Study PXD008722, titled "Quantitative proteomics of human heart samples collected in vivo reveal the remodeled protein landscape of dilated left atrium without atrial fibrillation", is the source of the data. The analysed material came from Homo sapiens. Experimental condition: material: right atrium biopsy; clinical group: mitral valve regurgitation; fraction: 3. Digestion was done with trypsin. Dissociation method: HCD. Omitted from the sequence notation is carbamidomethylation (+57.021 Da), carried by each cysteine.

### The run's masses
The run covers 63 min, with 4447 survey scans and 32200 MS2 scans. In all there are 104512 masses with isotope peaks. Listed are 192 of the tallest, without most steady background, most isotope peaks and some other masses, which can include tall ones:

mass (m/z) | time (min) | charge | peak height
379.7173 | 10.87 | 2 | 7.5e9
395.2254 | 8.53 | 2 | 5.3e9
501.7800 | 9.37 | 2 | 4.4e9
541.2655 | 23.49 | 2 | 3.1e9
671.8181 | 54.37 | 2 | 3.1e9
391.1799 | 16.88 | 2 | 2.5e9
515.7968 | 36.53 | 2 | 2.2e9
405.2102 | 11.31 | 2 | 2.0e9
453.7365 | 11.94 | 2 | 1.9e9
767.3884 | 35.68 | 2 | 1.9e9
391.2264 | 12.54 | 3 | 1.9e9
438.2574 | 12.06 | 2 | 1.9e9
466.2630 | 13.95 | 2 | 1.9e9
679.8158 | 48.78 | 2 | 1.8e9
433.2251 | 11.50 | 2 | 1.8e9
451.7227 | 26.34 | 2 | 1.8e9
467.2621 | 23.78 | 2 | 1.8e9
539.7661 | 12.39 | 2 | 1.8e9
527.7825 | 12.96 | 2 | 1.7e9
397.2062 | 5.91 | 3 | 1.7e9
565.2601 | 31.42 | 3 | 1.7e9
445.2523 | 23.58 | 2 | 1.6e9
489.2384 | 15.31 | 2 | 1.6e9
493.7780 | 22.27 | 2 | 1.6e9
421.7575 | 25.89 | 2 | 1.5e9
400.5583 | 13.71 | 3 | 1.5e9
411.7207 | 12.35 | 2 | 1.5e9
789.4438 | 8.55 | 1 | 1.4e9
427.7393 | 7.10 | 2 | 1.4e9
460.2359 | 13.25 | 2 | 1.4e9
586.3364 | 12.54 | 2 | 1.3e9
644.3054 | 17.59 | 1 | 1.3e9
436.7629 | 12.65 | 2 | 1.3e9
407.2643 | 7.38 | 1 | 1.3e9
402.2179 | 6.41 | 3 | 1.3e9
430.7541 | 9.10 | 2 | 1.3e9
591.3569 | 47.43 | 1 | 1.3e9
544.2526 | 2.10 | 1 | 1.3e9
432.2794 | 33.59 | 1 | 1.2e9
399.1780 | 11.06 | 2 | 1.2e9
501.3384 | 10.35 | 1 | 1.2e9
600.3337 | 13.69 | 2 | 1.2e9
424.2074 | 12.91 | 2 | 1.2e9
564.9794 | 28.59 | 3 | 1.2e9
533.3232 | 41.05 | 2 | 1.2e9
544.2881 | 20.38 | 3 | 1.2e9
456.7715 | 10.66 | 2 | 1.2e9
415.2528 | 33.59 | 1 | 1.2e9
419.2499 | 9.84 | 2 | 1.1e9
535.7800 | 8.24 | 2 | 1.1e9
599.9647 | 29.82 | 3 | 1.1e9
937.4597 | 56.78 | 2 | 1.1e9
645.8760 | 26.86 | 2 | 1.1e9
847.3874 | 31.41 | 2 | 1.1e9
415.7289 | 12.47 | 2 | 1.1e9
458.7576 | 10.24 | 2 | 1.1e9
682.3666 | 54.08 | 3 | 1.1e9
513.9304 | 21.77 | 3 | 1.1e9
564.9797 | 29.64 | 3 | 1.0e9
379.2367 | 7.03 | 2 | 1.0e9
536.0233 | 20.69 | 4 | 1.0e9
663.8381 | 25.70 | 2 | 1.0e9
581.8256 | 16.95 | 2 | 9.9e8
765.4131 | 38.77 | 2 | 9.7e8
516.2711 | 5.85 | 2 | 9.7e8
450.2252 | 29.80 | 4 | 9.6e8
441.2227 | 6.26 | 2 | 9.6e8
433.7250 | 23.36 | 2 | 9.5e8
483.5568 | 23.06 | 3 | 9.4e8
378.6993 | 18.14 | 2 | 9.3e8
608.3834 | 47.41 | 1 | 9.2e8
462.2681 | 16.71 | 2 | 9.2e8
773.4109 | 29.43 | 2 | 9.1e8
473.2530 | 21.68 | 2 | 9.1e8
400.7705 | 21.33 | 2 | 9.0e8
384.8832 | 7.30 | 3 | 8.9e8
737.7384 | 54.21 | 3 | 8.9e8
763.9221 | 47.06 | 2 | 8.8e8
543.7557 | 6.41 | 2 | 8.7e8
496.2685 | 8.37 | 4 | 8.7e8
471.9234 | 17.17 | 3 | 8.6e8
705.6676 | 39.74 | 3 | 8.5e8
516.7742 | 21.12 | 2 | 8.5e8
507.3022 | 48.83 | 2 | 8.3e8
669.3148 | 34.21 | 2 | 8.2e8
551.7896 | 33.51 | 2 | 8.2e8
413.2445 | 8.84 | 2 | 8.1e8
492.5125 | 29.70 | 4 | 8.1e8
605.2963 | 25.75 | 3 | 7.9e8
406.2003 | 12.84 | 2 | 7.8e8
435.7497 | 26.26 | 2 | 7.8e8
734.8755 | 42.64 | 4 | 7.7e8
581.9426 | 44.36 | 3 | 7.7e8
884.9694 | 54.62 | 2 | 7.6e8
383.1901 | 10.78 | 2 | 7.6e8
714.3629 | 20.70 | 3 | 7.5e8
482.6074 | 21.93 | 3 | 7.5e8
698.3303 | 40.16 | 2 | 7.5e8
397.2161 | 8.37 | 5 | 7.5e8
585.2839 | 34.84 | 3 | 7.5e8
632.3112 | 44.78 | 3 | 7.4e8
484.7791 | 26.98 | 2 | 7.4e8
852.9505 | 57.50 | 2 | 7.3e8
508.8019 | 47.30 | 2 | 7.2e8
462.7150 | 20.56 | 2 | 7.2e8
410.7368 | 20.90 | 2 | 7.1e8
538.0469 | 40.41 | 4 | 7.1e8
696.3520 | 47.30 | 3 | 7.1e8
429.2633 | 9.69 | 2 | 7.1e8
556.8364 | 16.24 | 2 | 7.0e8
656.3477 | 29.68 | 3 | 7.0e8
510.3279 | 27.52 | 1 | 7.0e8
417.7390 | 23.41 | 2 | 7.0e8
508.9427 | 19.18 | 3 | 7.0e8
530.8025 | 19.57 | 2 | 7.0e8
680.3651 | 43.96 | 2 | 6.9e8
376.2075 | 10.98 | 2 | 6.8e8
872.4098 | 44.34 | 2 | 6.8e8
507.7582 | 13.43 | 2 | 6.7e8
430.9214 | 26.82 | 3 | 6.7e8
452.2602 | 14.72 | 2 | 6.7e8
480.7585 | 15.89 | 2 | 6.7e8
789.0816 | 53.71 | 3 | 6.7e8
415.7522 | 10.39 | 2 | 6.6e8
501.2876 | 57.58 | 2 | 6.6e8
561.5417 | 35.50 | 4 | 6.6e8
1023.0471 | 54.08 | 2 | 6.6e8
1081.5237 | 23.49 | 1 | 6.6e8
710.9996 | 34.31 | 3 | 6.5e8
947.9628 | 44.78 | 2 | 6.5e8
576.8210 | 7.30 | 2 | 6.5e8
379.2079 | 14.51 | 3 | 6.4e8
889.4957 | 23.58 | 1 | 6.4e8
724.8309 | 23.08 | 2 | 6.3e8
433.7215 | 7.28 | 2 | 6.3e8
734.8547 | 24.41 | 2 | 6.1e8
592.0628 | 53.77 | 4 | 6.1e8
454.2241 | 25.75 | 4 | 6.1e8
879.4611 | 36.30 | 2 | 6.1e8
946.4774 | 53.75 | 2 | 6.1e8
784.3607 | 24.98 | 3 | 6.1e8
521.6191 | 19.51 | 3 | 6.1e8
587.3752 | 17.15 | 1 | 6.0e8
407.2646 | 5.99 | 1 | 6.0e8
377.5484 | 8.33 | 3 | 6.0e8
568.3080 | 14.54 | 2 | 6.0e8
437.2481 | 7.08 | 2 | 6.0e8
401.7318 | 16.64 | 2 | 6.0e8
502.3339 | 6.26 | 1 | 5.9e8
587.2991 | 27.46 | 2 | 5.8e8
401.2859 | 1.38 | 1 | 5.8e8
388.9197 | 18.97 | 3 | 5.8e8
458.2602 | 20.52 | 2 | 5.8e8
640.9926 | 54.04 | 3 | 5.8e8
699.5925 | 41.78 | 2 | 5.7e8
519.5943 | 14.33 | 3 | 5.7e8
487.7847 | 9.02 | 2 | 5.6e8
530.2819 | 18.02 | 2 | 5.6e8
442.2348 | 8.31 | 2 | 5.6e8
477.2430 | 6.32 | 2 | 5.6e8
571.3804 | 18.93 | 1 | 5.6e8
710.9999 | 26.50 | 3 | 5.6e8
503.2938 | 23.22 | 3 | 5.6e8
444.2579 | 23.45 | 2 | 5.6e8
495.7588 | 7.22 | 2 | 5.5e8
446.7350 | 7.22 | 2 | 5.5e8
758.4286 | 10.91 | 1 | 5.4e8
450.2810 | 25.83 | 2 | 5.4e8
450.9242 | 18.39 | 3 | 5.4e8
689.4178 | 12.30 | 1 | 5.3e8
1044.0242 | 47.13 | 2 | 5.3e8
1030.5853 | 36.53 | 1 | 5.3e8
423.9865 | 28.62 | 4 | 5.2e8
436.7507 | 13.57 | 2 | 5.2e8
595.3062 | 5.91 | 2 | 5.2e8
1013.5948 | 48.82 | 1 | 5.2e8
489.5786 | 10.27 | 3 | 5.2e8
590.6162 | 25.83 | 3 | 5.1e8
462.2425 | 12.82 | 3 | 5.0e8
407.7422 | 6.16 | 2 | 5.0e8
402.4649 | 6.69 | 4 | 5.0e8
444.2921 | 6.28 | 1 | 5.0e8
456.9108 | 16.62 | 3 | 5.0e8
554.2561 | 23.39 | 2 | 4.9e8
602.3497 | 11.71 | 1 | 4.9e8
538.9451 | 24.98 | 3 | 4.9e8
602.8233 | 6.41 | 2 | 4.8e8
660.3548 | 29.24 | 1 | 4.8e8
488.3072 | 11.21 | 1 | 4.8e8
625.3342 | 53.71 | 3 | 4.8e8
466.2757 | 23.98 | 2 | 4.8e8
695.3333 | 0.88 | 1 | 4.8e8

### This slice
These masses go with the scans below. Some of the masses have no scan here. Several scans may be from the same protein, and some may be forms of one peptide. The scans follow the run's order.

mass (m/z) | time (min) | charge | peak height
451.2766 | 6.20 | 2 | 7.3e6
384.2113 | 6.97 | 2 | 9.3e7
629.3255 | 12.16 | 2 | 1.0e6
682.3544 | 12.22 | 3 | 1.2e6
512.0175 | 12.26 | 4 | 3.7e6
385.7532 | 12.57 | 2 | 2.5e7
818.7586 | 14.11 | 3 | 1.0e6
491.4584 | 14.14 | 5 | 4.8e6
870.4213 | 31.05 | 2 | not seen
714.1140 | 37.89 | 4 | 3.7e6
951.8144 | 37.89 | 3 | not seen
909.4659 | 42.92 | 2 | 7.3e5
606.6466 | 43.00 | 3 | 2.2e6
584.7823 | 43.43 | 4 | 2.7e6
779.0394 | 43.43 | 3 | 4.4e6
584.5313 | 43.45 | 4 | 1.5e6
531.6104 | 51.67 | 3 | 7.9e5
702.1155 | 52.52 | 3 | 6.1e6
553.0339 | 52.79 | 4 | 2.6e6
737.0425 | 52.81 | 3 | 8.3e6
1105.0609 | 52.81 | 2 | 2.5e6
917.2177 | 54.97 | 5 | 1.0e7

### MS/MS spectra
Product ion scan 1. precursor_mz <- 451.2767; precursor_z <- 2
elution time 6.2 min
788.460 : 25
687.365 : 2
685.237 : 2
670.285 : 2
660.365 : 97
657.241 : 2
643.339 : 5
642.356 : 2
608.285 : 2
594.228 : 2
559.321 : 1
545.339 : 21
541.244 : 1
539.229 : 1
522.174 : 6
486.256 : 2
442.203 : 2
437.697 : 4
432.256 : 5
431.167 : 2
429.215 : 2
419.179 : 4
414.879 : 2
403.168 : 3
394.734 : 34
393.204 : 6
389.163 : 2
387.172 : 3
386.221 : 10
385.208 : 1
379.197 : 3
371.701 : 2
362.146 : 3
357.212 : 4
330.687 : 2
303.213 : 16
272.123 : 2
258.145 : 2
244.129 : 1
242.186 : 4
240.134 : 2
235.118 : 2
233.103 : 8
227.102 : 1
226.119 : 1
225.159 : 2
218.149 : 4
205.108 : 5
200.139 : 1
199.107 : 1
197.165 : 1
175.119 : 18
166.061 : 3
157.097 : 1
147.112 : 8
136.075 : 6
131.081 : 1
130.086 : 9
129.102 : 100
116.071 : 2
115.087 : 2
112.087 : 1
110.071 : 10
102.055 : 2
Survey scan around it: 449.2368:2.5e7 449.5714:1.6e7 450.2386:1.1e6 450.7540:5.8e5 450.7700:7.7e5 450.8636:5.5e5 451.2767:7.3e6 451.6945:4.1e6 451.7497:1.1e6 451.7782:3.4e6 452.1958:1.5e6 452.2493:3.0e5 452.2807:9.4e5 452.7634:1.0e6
Peak annotations:
mz,ion
102.055,Imm-E
112.087,Imm-R-NH3
175.119,y1
225.159,b2-NH3
240.134,int EK-H2O
242.186,b2
244.129,int KD
258.145,int EK
303.213,y2
330.687,y5^2
357.212,b3
386.221,y6-NH3^2
394.734,y6^2
432.256,y3
486.256,int KDLE
545.339,y4
642.356,y5-H2O
643.339,y5-NH3
660.365,y5
788.460,y6
Shortlist:
1. IKDLEKR (prob. 50%)
2. LKDLEKR (prob. 50%)
The sequence fits with Ile and with Leu.
From: Collagen alpha-1(XIV) chain (COL14A1, Q05707) (or a close relative)

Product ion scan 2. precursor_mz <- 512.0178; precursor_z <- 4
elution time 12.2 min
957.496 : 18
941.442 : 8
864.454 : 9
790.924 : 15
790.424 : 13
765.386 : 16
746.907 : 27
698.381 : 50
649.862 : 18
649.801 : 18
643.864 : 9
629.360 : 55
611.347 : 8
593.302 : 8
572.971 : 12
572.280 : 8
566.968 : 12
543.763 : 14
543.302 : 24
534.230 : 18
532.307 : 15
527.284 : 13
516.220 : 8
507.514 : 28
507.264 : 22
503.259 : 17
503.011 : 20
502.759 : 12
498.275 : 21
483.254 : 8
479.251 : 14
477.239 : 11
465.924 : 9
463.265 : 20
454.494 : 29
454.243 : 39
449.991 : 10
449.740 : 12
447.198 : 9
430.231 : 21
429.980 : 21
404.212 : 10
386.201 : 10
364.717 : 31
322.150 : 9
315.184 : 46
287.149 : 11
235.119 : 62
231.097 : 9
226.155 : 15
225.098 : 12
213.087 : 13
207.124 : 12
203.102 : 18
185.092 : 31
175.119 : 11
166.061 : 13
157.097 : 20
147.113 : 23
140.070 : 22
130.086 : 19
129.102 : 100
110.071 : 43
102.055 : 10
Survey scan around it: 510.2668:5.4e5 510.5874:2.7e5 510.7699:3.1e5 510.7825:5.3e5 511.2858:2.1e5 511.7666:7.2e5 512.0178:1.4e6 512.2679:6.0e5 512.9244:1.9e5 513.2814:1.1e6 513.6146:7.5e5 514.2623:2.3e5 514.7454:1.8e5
Peak annotations:
mz,ion
102.055,a1
110.071,Imm-H
129.102,y1-H2O
130.086,y1-NH3
147.113,y1
157.097,int GV
185.092,int SP
203.102,a2
207.124,int PH-CO
213.087,b2-H2O
225.098,int HS
226.155,int PK
231.097,b2
235.119,int PH
315.184,y5^2
322.150,int PHS
364.717,y6^2
386.201,y3-H2O
404.212,y3
429.980,y17^4
430.231,y17^4 isotope
447.198,b4-H2O
454.243,y18^4
454.494,y18^4 isotope
465.924,y14^3
479.251,y9^2
483.254,int PKQE
498.275,y15^3
507.264,prec-H2O^4
507.514,prec-NH3^4
527.284,y16^3
532.307,y4
534.230,b5-H2O
543.302,y10^2
572.971,y17^3
611.347,y5-H2O
629.360,y5
649.801,b14-H2O^2
649.862,y13^2
698.381,y14^2
746.907,y15^2
790.424,y16^2
790.924,y16^2 isotope
941.442,b10-H2O
957.496,y9
Shortlist:
1. ETPHSPPGGVKGGDVPKQEK as its M+1 isotope (prob. 99%)
From: CapZ-interacting protein (RCSD1, Q6JBY9)

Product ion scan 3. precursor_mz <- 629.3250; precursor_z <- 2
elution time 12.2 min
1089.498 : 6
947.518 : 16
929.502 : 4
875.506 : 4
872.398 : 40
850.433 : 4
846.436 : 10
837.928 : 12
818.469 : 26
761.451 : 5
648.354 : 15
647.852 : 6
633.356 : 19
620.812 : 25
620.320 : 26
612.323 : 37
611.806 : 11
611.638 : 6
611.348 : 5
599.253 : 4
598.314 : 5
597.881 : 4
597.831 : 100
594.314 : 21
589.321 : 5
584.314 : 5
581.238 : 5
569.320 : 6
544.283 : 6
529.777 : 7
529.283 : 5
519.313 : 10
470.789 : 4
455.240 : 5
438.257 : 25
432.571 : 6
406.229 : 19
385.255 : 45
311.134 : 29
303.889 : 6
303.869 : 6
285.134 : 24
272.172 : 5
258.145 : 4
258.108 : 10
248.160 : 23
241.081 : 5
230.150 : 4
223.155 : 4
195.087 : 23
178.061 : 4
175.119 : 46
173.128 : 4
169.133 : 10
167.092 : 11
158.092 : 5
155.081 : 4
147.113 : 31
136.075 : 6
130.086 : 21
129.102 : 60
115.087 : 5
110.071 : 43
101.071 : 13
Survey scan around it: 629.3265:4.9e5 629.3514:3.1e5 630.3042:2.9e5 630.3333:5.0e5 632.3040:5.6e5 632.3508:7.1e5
Peak annotations:
mz,ion
101.071,Imm-Q
129.102,y1-H2O
130.086,y1-NH3
147.113,y1
155.081,a2
230.150,y2-H2O
248.160,y2
311.134,b3
406.229,y4
519.313,y5
529.283,y10-H2O^2
529.777,y10-NH3^2
620.320,prec-H2O^2
620.812,prec-NH3^2
633.356,y6
761.451,y7
818.469,y8
929.502,y9-H2O
947.518,y9
Shortlist:
1. (pyro)-QAQEGKNIGTTK (prob. 99%)
From: Adenylosuccinate synthetase isozyme 1 (ADSS1, Q8N142)

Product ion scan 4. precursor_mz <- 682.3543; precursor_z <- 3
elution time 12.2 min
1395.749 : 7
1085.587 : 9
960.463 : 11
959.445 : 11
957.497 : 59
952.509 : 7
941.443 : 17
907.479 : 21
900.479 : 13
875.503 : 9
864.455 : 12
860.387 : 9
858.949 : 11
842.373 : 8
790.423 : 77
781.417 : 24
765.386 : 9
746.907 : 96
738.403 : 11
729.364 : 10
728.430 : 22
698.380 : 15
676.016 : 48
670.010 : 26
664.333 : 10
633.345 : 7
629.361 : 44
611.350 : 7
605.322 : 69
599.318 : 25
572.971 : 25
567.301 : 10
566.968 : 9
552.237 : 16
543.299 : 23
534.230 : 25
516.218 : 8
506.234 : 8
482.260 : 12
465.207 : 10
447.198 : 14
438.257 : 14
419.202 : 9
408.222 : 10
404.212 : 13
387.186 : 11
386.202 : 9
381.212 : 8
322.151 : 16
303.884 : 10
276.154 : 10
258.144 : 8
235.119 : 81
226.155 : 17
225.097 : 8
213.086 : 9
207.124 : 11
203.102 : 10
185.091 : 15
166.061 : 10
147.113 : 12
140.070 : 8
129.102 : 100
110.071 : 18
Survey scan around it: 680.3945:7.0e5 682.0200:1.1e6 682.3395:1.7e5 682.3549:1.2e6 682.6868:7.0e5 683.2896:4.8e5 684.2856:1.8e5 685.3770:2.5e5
Peak annotations:
mz,ion
110.071,Imm-H
129.102,y1-H2O
147.113,y1
185.091,int SP
203.102,a2
207.124,int PH-CO
213.086,b2-H2O
225.097,int HS
226.155,int PK
235.119,int PH
258.144,y2-H2O
276.154,y2
322.151,int PHS
386.202,y3-H2O
387.186,y3-NH3
404.212,y3
408.222,int PPGGV
419.202,int PHSP
447.198,b4-H2O
465.207,b4
534.230,b5-H2O
543.299,y10^2
552.237,b5
572.971,y17^3
605.322,y18^3
611.350,y5-H2O
629.361,y5
676.016,prec-H2O^3
698.380,y14^2
728.430,y6
746.907,y15^2
781.417,y16-H2O^2
790.423,y16^2
842.373,b9-H2O
858.949,y17^2
860.387,b9
900.479,y8
907.479,y18^2
941.443,b10-H2O
957.497,y9
1085.587,y10
1395.749,y14
Shortlist:
1. ETPHSPPGGVKGGDVPKQEK as its M+1 isotope (prob. 99%)
From: CapZ-interacting protein (RCSD1, Q6JBY9)

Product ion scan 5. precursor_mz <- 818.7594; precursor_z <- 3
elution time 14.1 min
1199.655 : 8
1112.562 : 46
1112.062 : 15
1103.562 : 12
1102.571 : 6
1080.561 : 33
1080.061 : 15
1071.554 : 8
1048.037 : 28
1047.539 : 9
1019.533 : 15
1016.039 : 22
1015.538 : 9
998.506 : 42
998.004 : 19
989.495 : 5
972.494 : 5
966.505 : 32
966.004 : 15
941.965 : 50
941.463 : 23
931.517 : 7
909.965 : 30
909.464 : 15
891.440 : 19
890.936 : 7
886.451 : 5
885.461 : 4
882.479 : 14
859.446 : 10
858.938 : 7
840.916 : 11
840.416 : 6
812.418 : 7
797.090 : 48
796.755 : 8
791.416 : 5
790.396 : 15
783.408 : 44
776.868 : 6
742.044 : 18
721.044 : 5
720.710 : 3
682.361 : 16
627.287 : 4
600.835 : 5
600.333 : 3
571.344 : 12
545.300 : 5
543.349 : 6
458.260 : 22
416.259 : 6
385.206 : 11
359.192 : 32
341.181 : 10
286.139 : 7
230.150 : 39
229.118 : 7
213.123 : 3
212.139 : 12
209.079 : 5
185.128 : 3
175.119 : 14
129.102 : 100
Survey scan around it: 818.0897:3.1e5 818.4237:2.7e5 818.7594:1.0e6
Peak annotations:
mz,ion
175.119,y1
212.139,b2-H2O
213.123,b2-NH3
230.150,b2
341.181,b3-H2O
359.192,b3
416.259,y3
458.260,b4
543.349,a5
545.300,y4
571.344,b5
682.361,y5
783.408,y6
796.755,prec-CH4SO^3
797.090,prec-CH4SO^3 isotope
812.418,prec-NH3^3
840.416,y13^2
840.916,y13^2 isotope
858.938,y14-CH4SO^2
859.446,y14-CH4SO^2 isotope
882.479,y7
890.936,y14^2
891.440,y14^2 isotope
909.464,y15-CH4SO^2
909.965,y15-CH4SO^2 isotope
941.463,y15^2
941.965,y15^2 isotope
966.004,y16-CH4SO^2
966.505,y16-CH4SO^2 isotope
989.495,y16-NH3^2
998.004,y16^2
998.506,y16^2 isotope
1015.538,y17-CH4SO^2
1016.039,y17-CH4SO^2 isotope
1019.533,y8
1047.539,y17^2
1048.037,y17^2 isotope
1080.061,y18-CH4SO^2
1080.561,y18-CH4SO^2 isotope
1102.571,y9-CH4SO
1112.062,y18^2
1112.562,y18^2 isotope
Shortlist:
1. TKEVITTKQEQM(ox)HVTHEQIR as its M+2 isotope (prob. 99%)
From: Titin (TTN, Q8WZ42)

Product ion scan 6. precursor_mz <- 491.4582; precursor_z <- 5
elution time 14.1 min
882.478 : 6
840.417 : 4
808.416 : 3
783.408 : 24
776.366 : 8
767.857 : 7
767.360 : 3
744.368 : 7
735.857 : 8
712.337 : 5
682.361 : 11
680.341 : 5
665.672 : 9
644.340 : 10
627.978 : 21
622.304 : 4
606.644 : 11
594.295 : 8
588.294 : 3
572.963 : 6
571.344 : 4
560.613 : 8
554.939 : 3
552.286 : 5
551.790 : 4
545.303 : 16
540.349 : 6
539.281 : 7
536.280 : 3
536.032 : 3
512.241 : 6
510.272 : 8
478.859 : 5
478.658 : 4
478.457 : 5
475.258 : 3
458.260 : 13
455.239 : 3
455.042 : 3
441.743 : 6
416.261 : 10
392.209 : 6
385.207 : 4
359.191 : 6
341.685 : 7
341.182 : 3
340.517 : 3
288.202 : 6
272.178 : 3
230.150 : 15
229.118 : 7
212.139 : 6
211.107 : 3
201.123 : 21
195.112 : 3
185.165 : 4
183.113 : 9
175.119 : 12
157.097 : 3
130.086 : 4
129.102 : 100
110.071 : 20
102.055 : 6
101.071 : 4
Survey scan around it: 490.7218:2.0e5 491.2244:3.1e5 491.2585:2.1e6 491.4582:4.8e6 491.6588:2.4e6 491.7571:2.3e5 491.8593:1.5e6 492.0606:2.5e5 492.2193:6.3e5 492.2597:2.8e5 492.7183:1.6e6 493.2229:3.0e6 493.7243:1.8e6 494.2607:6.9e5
Peak annotations:
mz,ion
101.071,Imm-Q
102.055,Imm-E
110.071,Imm-H
175.119,y1
183.113,int VT-H2O
201.123,int VT
211.107,int EV-H2O
212.139,b2-H2O
229.118,int EV
230.150,b2
288.202,y2
340.517,y8^3
341.182,b3-H2O
341.685,y5^2
359.191,b3
392.209,y6^2
416.261,y3
441.743,y7^2
458.260,b4
478.457,prec-CH4SO^5
478.658,prec-CH4SO^5 isotope
478.859,prec-CH4SO^5 2nd isotope
510.272,y8^2
545.303,y4
560.613,y13^3
571.344,b5
594.295,y14^3
627.978,y15^3
665.672,y16^3
680.341,y11-CH4SO^2
682.361,y5
712.337,y11^2
744.368,y12-CH4SO^2
767.360,y12-H2O^2
767.857,y12-NH3^2
776.366,y12^2
783.408,y6
808.416,y13-CH4SO^2
840.417,y13^2
882.478,y7
Shortlist:
1. TKEVITTKQEQM(ox)HVTHEQIR as its M+1 isotope (prob. 99%)
From: Titin (TTN, Q8WZ42)

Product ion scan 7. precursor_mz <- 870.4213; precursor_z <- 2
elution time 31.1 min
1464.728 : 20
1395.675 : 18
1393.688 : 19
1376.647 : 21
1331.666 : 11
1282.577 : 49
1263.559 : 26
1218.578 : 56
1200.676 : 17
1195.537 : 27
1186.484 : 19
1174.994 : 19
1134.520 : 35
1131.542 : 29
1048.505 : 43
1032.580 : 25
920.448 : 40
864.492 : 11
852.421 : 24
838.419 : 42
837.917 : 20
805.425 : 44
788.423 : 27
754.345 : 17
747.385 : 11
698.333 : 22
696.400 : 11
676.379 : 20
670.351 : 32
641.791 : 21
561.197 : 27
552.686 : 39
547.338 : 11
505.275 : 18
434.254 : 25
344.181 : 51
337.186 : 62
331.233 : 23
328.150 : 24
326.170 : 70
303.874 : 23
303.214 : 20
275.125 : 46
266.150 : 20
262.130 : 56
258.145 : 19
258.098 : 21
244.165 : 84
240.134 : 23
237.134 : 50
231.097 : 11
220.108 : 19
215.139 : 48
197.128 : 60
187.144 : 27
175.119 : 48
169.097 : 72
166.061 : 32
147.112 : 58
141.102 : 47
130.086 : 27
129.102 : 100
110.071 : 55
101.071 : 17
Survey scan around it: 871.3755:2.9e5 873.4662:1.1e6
Peak annotations:
mz,ion
101.071,Imm-Q
175.119,y1
187.144,a2
197.128,b2-H2O
215.139,b2
303.214,y2
326.170,b3-H2O
344.181,b3
434.254,y3
547.338,y4
641.791,y10^2
676.379,y5
698.333,y11^2
754.345,y12-NH3^2
805.425,y6
837.917,prec-CH4SO^2
838.419,prec-CH4SO^2 isotope
920.448,y7
1048.505,y8
1131.542,y9-CH4SO
1195.537,y9
1218.578,y10-CH4SO
1282.577,y10
1331.666,y11-CH4SO
Shortlist:
1. LTELSM(ox)QDEELMKR as its M+1 isotope (prob. 99%)
From: Mitochondrial import inner membrane translocase subunit Tim10 (TIMM10, P62072)

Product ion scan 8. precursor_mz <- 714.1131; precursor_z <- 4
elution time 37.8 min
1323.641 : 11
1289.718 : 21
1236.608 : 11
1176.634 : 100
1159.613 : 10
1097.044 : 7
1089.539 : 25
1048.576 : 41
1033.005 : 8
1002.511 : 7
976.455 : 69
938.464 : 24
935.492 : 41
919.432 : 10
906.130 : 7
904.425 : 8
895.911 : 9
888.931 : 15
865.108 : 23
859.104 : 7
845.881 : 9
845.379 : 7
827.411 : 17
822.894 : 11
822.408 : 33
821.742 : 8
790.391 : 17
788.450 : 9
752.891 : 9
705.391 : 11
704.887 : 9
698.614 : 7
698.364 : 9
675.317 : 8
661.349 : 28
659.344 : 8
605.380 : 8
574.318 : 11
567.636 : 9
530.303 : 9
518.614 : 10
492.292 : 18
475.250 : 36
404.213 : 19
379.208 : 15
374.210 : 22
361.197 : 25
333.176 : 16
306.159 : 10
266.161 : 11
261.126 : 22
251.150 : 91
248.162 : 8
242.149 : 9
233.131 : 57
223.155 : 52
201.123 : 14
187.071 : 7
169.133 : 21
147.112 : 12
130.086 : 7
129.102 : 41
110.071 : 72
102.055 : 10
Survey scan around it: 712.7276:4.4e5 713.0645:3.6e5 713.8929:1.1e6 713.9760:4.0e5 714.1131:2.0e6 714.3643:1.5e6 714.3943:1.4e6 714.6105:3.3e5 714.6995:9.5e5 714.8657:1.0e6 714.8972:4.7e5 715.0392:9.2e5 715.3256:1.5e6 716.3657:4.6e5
Peak annotations:
mz,ion
102.055,Imm-E
110.071,Imm-H
129.102,y1-H2O
130.086,y1-NH3
147.112,y1
187.071,int GE
201.123,int IS
233.131,a2
242.149,int VAA
261.126,b2
333.176,y3
374.210,b3
404.213,y4
475.250,y5
574.318,y6
790.391,y8
822.894,y16^2
827.411,y23^3
865.108,y24^3
895.911,y17-NH3^2
904.425,y17^2
919.432,y9
976.455,y10
1089.539,y11
1097.044,b19^2
1236.608,y12
1323.641,y13
Shortlist:
1. M(ox)LISSIKEKYPSHSFIGEESVAAGEK (prob. 99%)
From: Inositol monophosphatase 1 (IMPA1, P29218)
Probable co-eluting peptide: HLQIIYEINQR [z=2] - b2 251.150, b3 379.208, b4 492.292, y4 530.303, b5 605.380, y5 659.344, y6 822.408, y7 935.492, y8 1048.576, y9 1176.634, y10 1289.718

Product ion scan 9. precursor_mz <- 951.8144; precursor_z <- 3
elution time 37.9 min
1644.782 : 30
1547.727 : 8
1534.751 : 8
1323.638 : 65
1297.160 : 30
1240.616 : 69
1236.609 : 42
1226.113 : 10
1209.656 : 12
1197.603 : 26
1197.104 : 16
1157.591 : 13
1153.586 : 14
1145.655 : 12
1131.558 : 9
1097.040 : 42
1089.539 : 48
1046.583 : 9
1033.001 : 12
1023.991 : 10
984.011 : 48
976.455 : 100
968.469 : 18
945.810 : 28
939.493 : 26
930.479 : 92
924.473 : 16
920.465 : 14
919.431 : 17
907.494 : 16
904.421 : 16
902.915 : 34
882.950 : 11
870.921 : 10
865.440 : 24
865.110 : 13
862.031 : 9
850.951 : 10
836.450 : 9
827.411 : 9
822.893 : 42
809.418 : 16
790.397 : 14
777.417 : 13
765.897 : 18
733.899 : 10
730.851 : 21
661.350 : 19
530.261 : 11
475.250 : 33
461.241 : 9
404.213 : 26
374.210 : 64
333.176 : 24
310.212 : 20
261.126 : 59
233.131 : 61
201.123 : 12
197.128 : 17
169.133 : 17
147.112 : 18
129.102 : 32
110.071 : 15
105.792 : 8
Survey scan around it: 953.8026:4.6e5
The same neutral mass as scan 8, in a different charge state and at about the same time. The peaks in common include that scan's y10, y11, y12, y13, y16^2, y17^2, y23^3 and y24^3.
Peak annotations:
mz,ion
110.071,Imm-H
129.102,y1-H2O
147.112,y1
197.128,b2-CH4SO
201.123,int IS
233.131,a2
261.126,b2
310.212,b3-CH4SO
333.176,y3
374.210,b3
404.213,y4
461.241,b4
475.250,y5
530.261,b5-H2O
661.350,b6
730.851,y14^2
765.897,b13^2
790.397,y8
809.418,b14^2
822.893,y16^2
827.411,y23^3
865.110,y24^3
865.440,y24^3 isotope
882.950,b15^2
904.421,y17^2
919.431,y9
930.479,b16-H2O^2
939.493,b16^2
945.810,prec-H2O^3
968.469,y18^2
976.455,y10
1023.991,y19-H2O^2
1033.001,y19^2
1046.583,b9
1089.539,y11
1097.040,b19^2
1131.558,b20-H2O^2
1145.655,b10-CH4SO
1153.586,y21^2
1197.104,y22^2
1197.603,y22^2 isotope
1209.656,b10
1236.609,y12
1240.616,y23^2
1297.160,y24^2
1323.638,y13
1547.727,y15
1644.782,y16
Shortlist:
1. M(ox)LISSIKEKYPSHSFIGEESVAAGEK (prob. 99%)
From: Inositol monophosphatase 1 (IMPA1, P29218)

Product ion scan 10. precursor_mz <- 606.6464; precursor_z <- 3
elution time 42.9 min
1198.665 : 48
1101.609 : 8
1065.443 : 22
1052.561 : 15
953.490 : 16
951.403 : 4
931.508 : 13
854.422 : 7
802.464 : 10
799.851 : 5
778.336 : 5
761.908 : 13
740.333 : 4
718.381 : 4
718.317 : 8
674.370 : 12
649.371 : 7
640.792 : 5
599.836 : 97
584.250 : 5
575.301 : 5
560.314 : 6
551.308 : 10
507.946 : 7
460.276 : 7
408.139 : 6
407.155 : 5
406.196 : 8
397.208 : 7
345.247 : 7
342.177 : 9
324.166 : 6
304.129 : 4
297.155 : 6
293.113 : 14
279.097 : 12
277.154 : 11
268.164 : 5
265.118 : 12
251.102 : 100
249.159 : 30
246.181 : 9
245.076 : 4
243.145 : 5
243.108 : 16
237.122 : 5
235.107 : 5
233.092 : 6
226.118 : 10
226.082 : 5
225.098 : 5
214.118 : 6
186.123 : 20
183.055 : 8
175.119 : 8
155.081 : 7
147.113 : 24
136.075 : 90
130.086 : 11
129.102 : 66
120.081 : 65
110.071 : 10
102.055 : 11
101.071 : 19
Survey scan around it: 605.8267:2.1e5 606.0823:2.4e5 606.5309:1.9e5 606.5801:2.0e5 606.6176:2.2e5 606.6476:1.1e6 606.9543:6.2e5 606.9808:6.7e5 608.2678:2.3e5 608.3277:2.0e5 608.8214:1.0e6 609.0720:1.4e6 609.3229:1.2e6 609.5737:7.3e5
Peak annotations:
mz,ion
101.071,Imm-Q
102.055,Imm-E
129.102,y1-H2O
130.086,y1-NH3
136.075,Imm-Y
147.113,y1
155.081,int PG
186.123,int NV-CO
214.118,int NV
243.108,int QN
246.181,y2
251.102,a2
268.164,int PGI
279.097,b2
342.177,int QNV
345.247,y3
397.208,int PGIE
407.155,b3
460.276,y4
551.308,y10^2
575.301,y5
599.836,y11^2
649.371,y12^2
674.370,y6
761.908,y14-NH3^2
802.464,y7
931.508,y8
1101.609,y10
1198.665,y11
Shortlist:
1. DYQNVPGIEKVDDVVK (prob. 99%)
From: Small ribosomal subunit protein uS15m (MRPS15, P82914)

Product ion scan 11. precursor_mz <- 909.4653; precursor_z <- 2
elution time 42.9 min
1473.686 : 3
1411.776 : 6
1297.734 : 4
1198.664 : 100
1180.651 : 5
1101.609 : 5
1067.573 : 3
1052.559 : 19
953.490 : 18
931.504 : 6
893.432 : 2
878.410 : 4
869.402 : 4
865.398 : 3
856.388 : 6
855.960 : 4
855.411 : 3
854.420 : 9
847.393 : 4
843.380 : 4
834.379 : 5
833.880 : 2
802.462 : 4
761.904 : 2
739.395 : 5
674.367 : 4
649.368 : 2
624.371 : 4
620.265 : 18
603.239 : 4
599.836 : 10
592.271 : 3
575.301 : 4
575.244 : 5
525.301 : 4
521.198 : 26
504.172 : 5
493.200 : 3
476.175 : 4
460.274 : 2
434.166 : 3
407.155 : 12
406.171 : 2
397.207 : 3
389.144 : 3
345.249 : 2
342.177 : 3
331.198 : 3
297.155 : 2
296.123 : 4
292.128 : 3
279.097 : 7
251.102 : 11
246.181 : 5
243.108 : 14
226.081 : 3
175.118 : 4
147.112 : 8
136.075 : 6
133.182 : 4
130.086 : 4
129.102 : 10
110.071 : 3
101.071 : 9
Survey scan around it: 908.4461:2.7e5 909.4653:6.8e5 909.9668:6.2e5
The same neutral mass as scan 10, in a different charge state and at about the same time. Shared peaks include that scan's y5, y6, y7, y8, y10, y11, y11^2 and y12^2.
Peak annotations:
mz,ion
101.071,Imm-Q
129.102,y1-H2O
130.086,y1-NH3
136.075,Imm-Y
147.112,y1
243.108,int QN
246.181,y2
251.102,a2
279.097,b2
292.128,int YQ
342.177,int QNV
345.249,y3
389.144,b3-H2O
397.207,int PGIE
406.171,int YQN
407.155,b3
460.274,y4
493.200,a4
504.172,b4-NH3
521.198,b4
525.301,int PGIEK
575.301,y5
592.271,a5
599.836,y11^2
603.239,b5-NH3
620.265,b5
624.371,int PGIEKV
649.368,y12^2
674.367,y6
761.904,y14-NH3^2
802.462,y7
931.504,y8
1101.609,y10
1180.651,y11-H2O
1198.664,y11
1297.734,y12
1411.776,y13
1473.686,b13
Shortlist:
1. DYQNVPGIEKVDDVVK (prob. 99%)
From: Small ribosomal subunit protein uS15m (MRPS15, P82914)

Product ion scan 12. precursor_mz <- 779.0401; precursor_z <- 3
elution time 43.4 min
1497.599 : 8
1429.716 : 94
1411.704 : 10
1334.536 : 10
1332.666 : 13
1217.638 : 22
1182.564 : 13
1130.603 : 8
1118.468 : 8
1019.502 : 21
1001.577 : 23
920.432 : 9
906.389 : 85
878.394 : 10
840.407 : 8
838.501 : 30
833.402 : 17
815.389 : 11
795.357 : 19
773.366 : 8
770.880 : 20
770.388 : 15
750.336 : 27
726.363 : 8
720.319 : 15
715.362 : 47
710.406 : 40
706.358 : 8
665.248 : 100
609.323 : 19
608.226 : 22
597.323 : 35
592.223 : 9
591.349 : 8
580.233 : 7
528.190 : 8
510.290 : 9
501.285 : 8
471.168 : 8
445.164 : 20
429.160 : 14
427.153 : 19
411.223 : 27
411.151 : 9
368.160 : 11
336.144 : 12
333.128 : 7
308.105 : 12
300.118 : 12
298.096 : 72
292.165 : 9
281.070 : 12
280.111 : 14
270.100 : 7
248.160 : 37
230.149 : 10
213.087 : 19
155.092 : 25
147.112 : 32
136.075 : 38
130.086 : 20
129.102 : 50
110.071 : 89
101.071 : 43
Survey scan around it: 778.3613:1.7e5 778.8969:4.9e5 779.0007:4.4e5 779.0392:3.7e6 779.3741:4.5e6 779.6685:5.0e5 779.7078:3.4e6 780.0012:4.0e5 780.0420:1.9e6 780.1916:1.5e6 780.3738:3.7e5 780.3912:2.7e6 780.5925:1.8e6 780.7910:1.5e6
Peak annotations:
mz,ion
101.071,Imm-Q
110.071,Imm-H
129.102,y1-H2O
130.086,y1-NH3
136.075,Imm-Y
147.112,y1
213.087,int PD
230.149,y2-H2O
248.160,y2
270.100,a2
280.111,int CF-CO
292.165,int YK
298.096,b2
300.118,int PDS
308.105,int CF
333.128,b5^2
368.160,int FYG
411.223,y3
427.153,b3-H2O
429.160,int PDSE
445.164,b3
471.168,int CFY
501.285,y8^2
510.290,y4
528.190,int CFYG
580.233,a4
592.223,int PDSEY
597.323,y5
608.226,b4
609.323,y10^2
665.248,b5
706.358,y12-H2O^2
710.406,y6
715.362,y12^2
720.319,int PDSEYK
770.388,y13-H2O^2
770.880,y13-NH3^2
773.366,prec-NH3^3
838.501,y7
878.394,a7
906.389,b7
1019.502,y17^2
1118.468,b9
1130.603,y9
1217.638,y10
1332.666,y11
1334.536,b11
1411.704,y12-H2O
1429.716,y12
1497.599,b12
Shortlist:
1. HCFYGLQPDSEYKISVYTK (prob. 99%)
From: Collagen alpha-1(XIV) chain (COL14A1, Q05707)

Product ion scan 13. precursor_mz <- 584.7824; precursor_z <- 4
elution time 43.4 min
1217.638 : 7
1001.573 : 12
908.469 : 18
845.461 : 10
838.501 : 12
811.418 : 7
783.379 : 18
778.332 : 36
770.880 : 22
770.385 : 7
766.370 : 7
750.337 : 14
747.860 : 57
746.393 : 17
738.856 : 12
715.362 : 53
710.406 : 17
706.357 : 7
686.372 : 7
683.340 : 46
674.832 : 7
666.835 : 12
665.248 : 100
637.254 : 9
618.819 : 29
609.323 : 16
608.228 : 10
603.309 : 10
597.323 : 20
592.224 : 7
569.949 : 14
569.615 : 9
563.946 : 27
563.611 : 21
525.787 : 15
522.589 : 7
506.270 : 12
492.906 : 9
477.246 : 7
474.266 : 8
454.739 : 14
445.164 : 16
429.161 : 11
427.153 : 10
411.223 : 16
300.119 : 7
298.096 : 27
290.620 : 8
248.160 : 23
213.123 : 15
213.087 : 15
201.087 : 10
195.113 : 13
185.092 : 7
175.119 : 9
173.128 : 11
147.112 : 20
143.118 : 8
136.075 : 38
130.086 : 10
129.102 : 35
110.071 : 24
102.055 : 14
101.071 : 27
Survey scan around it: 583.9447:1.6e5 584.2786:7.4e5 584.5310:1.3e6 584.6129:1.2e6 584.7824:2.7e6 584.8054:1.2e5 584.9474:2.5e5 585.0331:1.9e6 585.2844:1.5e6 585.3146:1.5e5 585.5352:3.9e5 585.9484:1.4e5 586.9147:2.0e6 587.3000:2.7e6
Peak annotations:
mz,ion
101.071,Imm-Q
102.055,Imm-E
110.071,Imm-H
129.102,y1-H2O
130.086,y1-NH3
136.075,Imm-Y
147.112,y1
185.092,int PD-CO
213.087,int PD
248.160,y2
298.096,b2
300.119,int PDS
411.223,y3
427.153,b3-H2O
429.161,int PDSE
445.164,b3
477.246,y12^3
592.224,int PDSEY
597.323,y5
608.228,b4
609.323,y10^2
637.254,a5
665.248,b5
666.835,y11^2
706.357,y12-H2O^2
710.406,y6
715.362,y12^2
750.337,a6
770.385,y13-H2O^2
770.880,y13-NH3^2
778.332,b6
838.501,y7
1001.573,y8
1217.638,y10
Shortlist:
1. HCFYGLQPDSEYKISVYTK as its M+1 isotope (prob. 99%)
From: Collagen alpha-1(XIV) chain (COL14A1, Q05707)

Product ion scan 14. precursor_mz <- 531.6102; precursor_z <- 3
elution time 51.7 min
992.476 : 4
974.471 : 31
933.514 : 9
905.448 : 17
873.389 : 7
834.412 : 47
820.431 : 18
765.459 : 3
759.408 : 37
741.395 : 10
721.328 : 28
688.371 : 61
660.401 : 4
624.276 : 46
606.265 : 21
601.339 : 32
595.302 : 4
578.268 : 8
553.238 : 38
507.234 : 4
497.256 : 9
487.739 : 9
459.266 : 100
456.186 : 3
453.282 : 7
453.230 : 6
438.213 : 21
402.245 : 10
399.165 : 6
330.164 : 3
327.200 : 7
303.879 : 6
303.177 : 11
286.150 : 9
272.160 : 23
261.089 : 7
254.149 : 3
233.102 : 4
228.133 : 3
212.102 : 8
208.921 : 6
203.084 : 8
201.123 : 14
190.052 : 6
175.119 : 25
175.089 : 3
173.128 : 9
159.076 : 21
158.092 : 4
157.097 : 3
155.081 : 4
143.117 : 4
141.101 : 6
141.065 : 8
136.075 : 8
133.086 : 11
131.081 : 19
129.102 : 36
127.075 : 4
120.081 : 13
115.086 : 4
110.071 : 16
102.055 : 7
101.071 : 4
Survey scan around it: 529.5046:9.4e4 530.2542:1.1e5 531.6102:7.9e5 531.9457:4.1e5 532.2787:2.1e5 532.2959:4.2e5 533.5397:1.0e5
Peak annotations:
mz,ion
101.071,Imm-Q
129.102,int GV-CO
131.081,int AS-CO
141.065,int AS-H2O
141.101,a2
155.081,int PG
157.097,int GV
158.092,y1-NH3
159.076,int AS
175.119,y1
228.133,int VQ
254.149,int LAS-H2O
272.160,int LAS
286.150,y2-NH3
303.177,y2
399.165,int PWD
402.245,y3
438.213,int PGPW
456.186,int GPWD
459.266,y4
553.238,int PGPWD
601.339,y6
606.265,b6-H2O
624.276,b6
688.371,y7
721.328,b7
741.395,y8-H2O
759.408,y8
834.412,b8
905.448,b9
974.471,b10-H2O
992.476,b10
Shortlist:
1. APGPWDPLASAAGVQR (prob. 99%)
From: Isoform C of DnaJ homolog subfamily B member 6 (DNAJB6, O75190-3)

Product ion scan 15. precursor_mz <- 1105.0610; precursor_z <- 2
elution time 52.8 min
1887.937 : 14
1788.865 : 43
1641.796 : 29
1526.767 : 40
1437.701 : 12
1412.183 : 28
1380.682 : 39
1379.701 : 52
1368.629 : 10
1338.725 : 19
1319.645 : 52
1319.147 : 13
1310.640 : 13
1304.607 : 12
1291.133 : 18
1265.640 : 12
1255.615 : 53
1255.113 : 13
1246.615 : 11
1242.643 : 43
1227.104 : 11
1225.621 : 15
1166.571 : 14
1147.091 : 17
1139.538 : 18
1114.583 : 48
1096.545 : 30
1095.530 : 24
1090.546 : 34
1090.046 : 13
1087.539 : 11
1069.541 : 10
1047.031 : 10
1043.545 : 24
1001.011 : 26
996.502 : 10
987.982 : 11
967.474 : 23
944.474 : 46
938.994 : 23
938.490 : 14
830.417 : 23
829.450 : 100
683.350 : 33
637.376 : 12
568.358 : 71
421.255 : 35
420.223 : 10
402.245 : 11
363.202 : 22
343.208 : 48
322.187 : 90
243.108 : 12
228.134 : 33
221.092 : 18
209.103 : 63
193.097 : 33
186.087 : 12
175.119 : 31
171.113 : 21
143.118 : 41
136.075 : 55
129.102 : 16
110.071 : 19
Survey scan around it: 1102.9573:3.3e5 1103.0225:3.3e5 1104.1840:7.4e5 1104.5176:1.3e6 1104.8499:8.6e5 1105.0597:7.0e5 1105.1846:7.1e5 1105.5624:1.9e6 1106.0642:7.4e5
Peak annotations:
mz,ion
110.071,Imm-H
143.118,int AV-CO
171.113,int AV
175.119,y1
209.103,b2
228.134,int VQ
322.187,b3
402.245,y3
421.255,b4
683.350,b6
829.450,y7
830.417,b7
944.474,y8
967.474,b8
1001.011,y17^2
1043.545,y9
1069.541,y18^2
1095.530,b9
1096.545,prec-NH3^2
1114.583,y10
1166.571,b10
1225.621,y11-NH3
1242.643,y11
1265.640,b11
1379.701,y12
1437.701,b13
1526.767,y13
1641.796,y14
1788.865,y15
1887.937,y16
Shortlist:
1. AHLVFDFHQAVDGLQEVQR (prob. 99%)
From: Adenylosuccinate synthetase isozyme 1 (ADSS1, Q8N142)

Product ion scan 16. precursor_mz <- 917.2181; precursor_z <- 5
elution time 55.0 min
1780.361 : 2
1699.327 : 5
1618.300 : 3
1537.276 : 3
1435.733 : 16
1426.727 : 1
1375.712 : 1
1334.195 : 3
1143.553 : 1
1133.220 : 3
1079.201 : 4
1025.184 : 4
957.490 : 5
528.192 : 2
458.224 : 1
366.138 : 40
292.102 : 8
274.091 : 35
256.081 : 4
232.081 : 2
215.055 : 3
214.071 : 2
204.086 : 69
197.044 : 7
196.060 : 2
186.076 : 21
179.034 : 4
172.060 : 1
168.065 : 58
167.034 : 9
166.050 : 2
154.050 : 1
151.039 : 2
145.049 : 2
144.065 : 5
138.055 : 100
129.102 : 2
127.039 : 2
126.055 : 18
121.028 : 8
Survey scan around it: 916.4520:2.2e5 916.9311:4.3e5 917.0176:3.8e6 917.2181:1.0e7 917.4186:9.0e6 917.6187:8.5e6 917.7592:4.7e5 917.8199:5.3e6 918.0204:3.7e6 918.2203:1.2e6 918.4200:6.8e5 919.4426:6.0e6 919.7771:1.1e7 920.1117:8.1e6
Peak annotations: nothing assigned
Shortlist: unknown

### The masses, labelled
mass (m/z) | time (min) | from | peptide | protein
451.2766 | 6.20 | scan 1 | IKDLEKR (I or L uncertain) | COL14A1 (or a close relative)
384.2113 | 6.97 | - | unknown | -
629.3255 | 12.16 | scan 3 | (pyro)-QAQEGKNIGTTK | ADSS1
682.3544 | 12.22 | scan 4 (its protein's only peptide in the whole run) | ETPHSPPGGVKGGDVPKQEK as its M+1 isotope | RCSD1 (rests on one peptide)
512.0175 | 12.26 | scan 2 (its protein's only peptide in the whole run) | ETPHSPPGGVKGGDVPKQEK as its M+1 isotope | RCSD1 (rests on one peptide)
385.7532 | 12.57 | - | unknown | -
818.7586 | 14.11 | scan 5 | TKEVITTKQEQM(ox)HVTHEQIR as its M+2 isotope | TTN
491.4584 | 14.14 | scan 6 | TKEVITTKQEQM(ox)HVTHEQIR as its M+1 isotope | TTN
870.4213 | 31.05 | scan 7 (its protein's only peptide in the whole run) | LTELSM(ox)QDEELMKR as its M+1 isotope | TIMM10 (rests on one peptide)
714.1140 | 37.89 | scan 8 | M(ox)LISSIKEKYPSHSFIGEESVAAGEK | IMPA1
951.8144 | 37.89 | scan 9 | M(ox)LISSIKEKYPSHSFIGEESVAAGEK | IMPA1
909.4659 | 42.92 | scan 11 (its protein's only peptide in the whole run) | DYQNVPGIEKVDDVVK | MRPS15 (rests on one peptide)
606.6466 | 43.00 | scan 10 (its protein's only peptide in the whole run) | DYQNVPGIEKVDDVVK | MRPS15 (rests on one peptide)
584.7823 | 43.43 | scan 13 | HCFYGLQPDSEYKISVYTK as its M+1 isotope | COL14A1
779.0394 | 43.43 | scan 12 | HCFYGLQPDSEYKISVYTK | COL14A1
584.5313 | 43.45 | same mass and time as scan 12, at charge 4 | HCFYGLQPDSEYKISVYTK | COL14A1
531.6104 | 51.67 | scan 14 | APGPWDPLASAAGVQR | DNAJB6
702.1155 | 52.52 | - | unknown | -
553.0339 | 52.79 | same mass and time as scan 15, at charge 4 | AHLVFDFHQAVDGLQEVQR | ADSS1
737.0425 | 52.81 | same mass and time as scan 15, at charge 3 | AHLVFDFHQAVDGLQEVQR | ADSS1
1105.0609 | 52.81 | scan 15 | AHLVFDFHQAVDGLQEVQR | ADSS1
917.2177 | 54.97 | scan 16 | unknown | -

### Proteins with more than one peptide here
- Scans 1, 12 and 13: 2 peptides of Collagen alpha-1(XIV) chain (COL14A1, Q05707). These scans cover residues 117-123 and 972-990 of its 1796 residues. 1 of the peptides could also come from a close relative.
- Scans 3 and 15: 2 peptides of Adenylosuccinate synthetase isozyme 1 (ADSS1, Q8N142). These scans cover residues 134-164 of its 457 residues.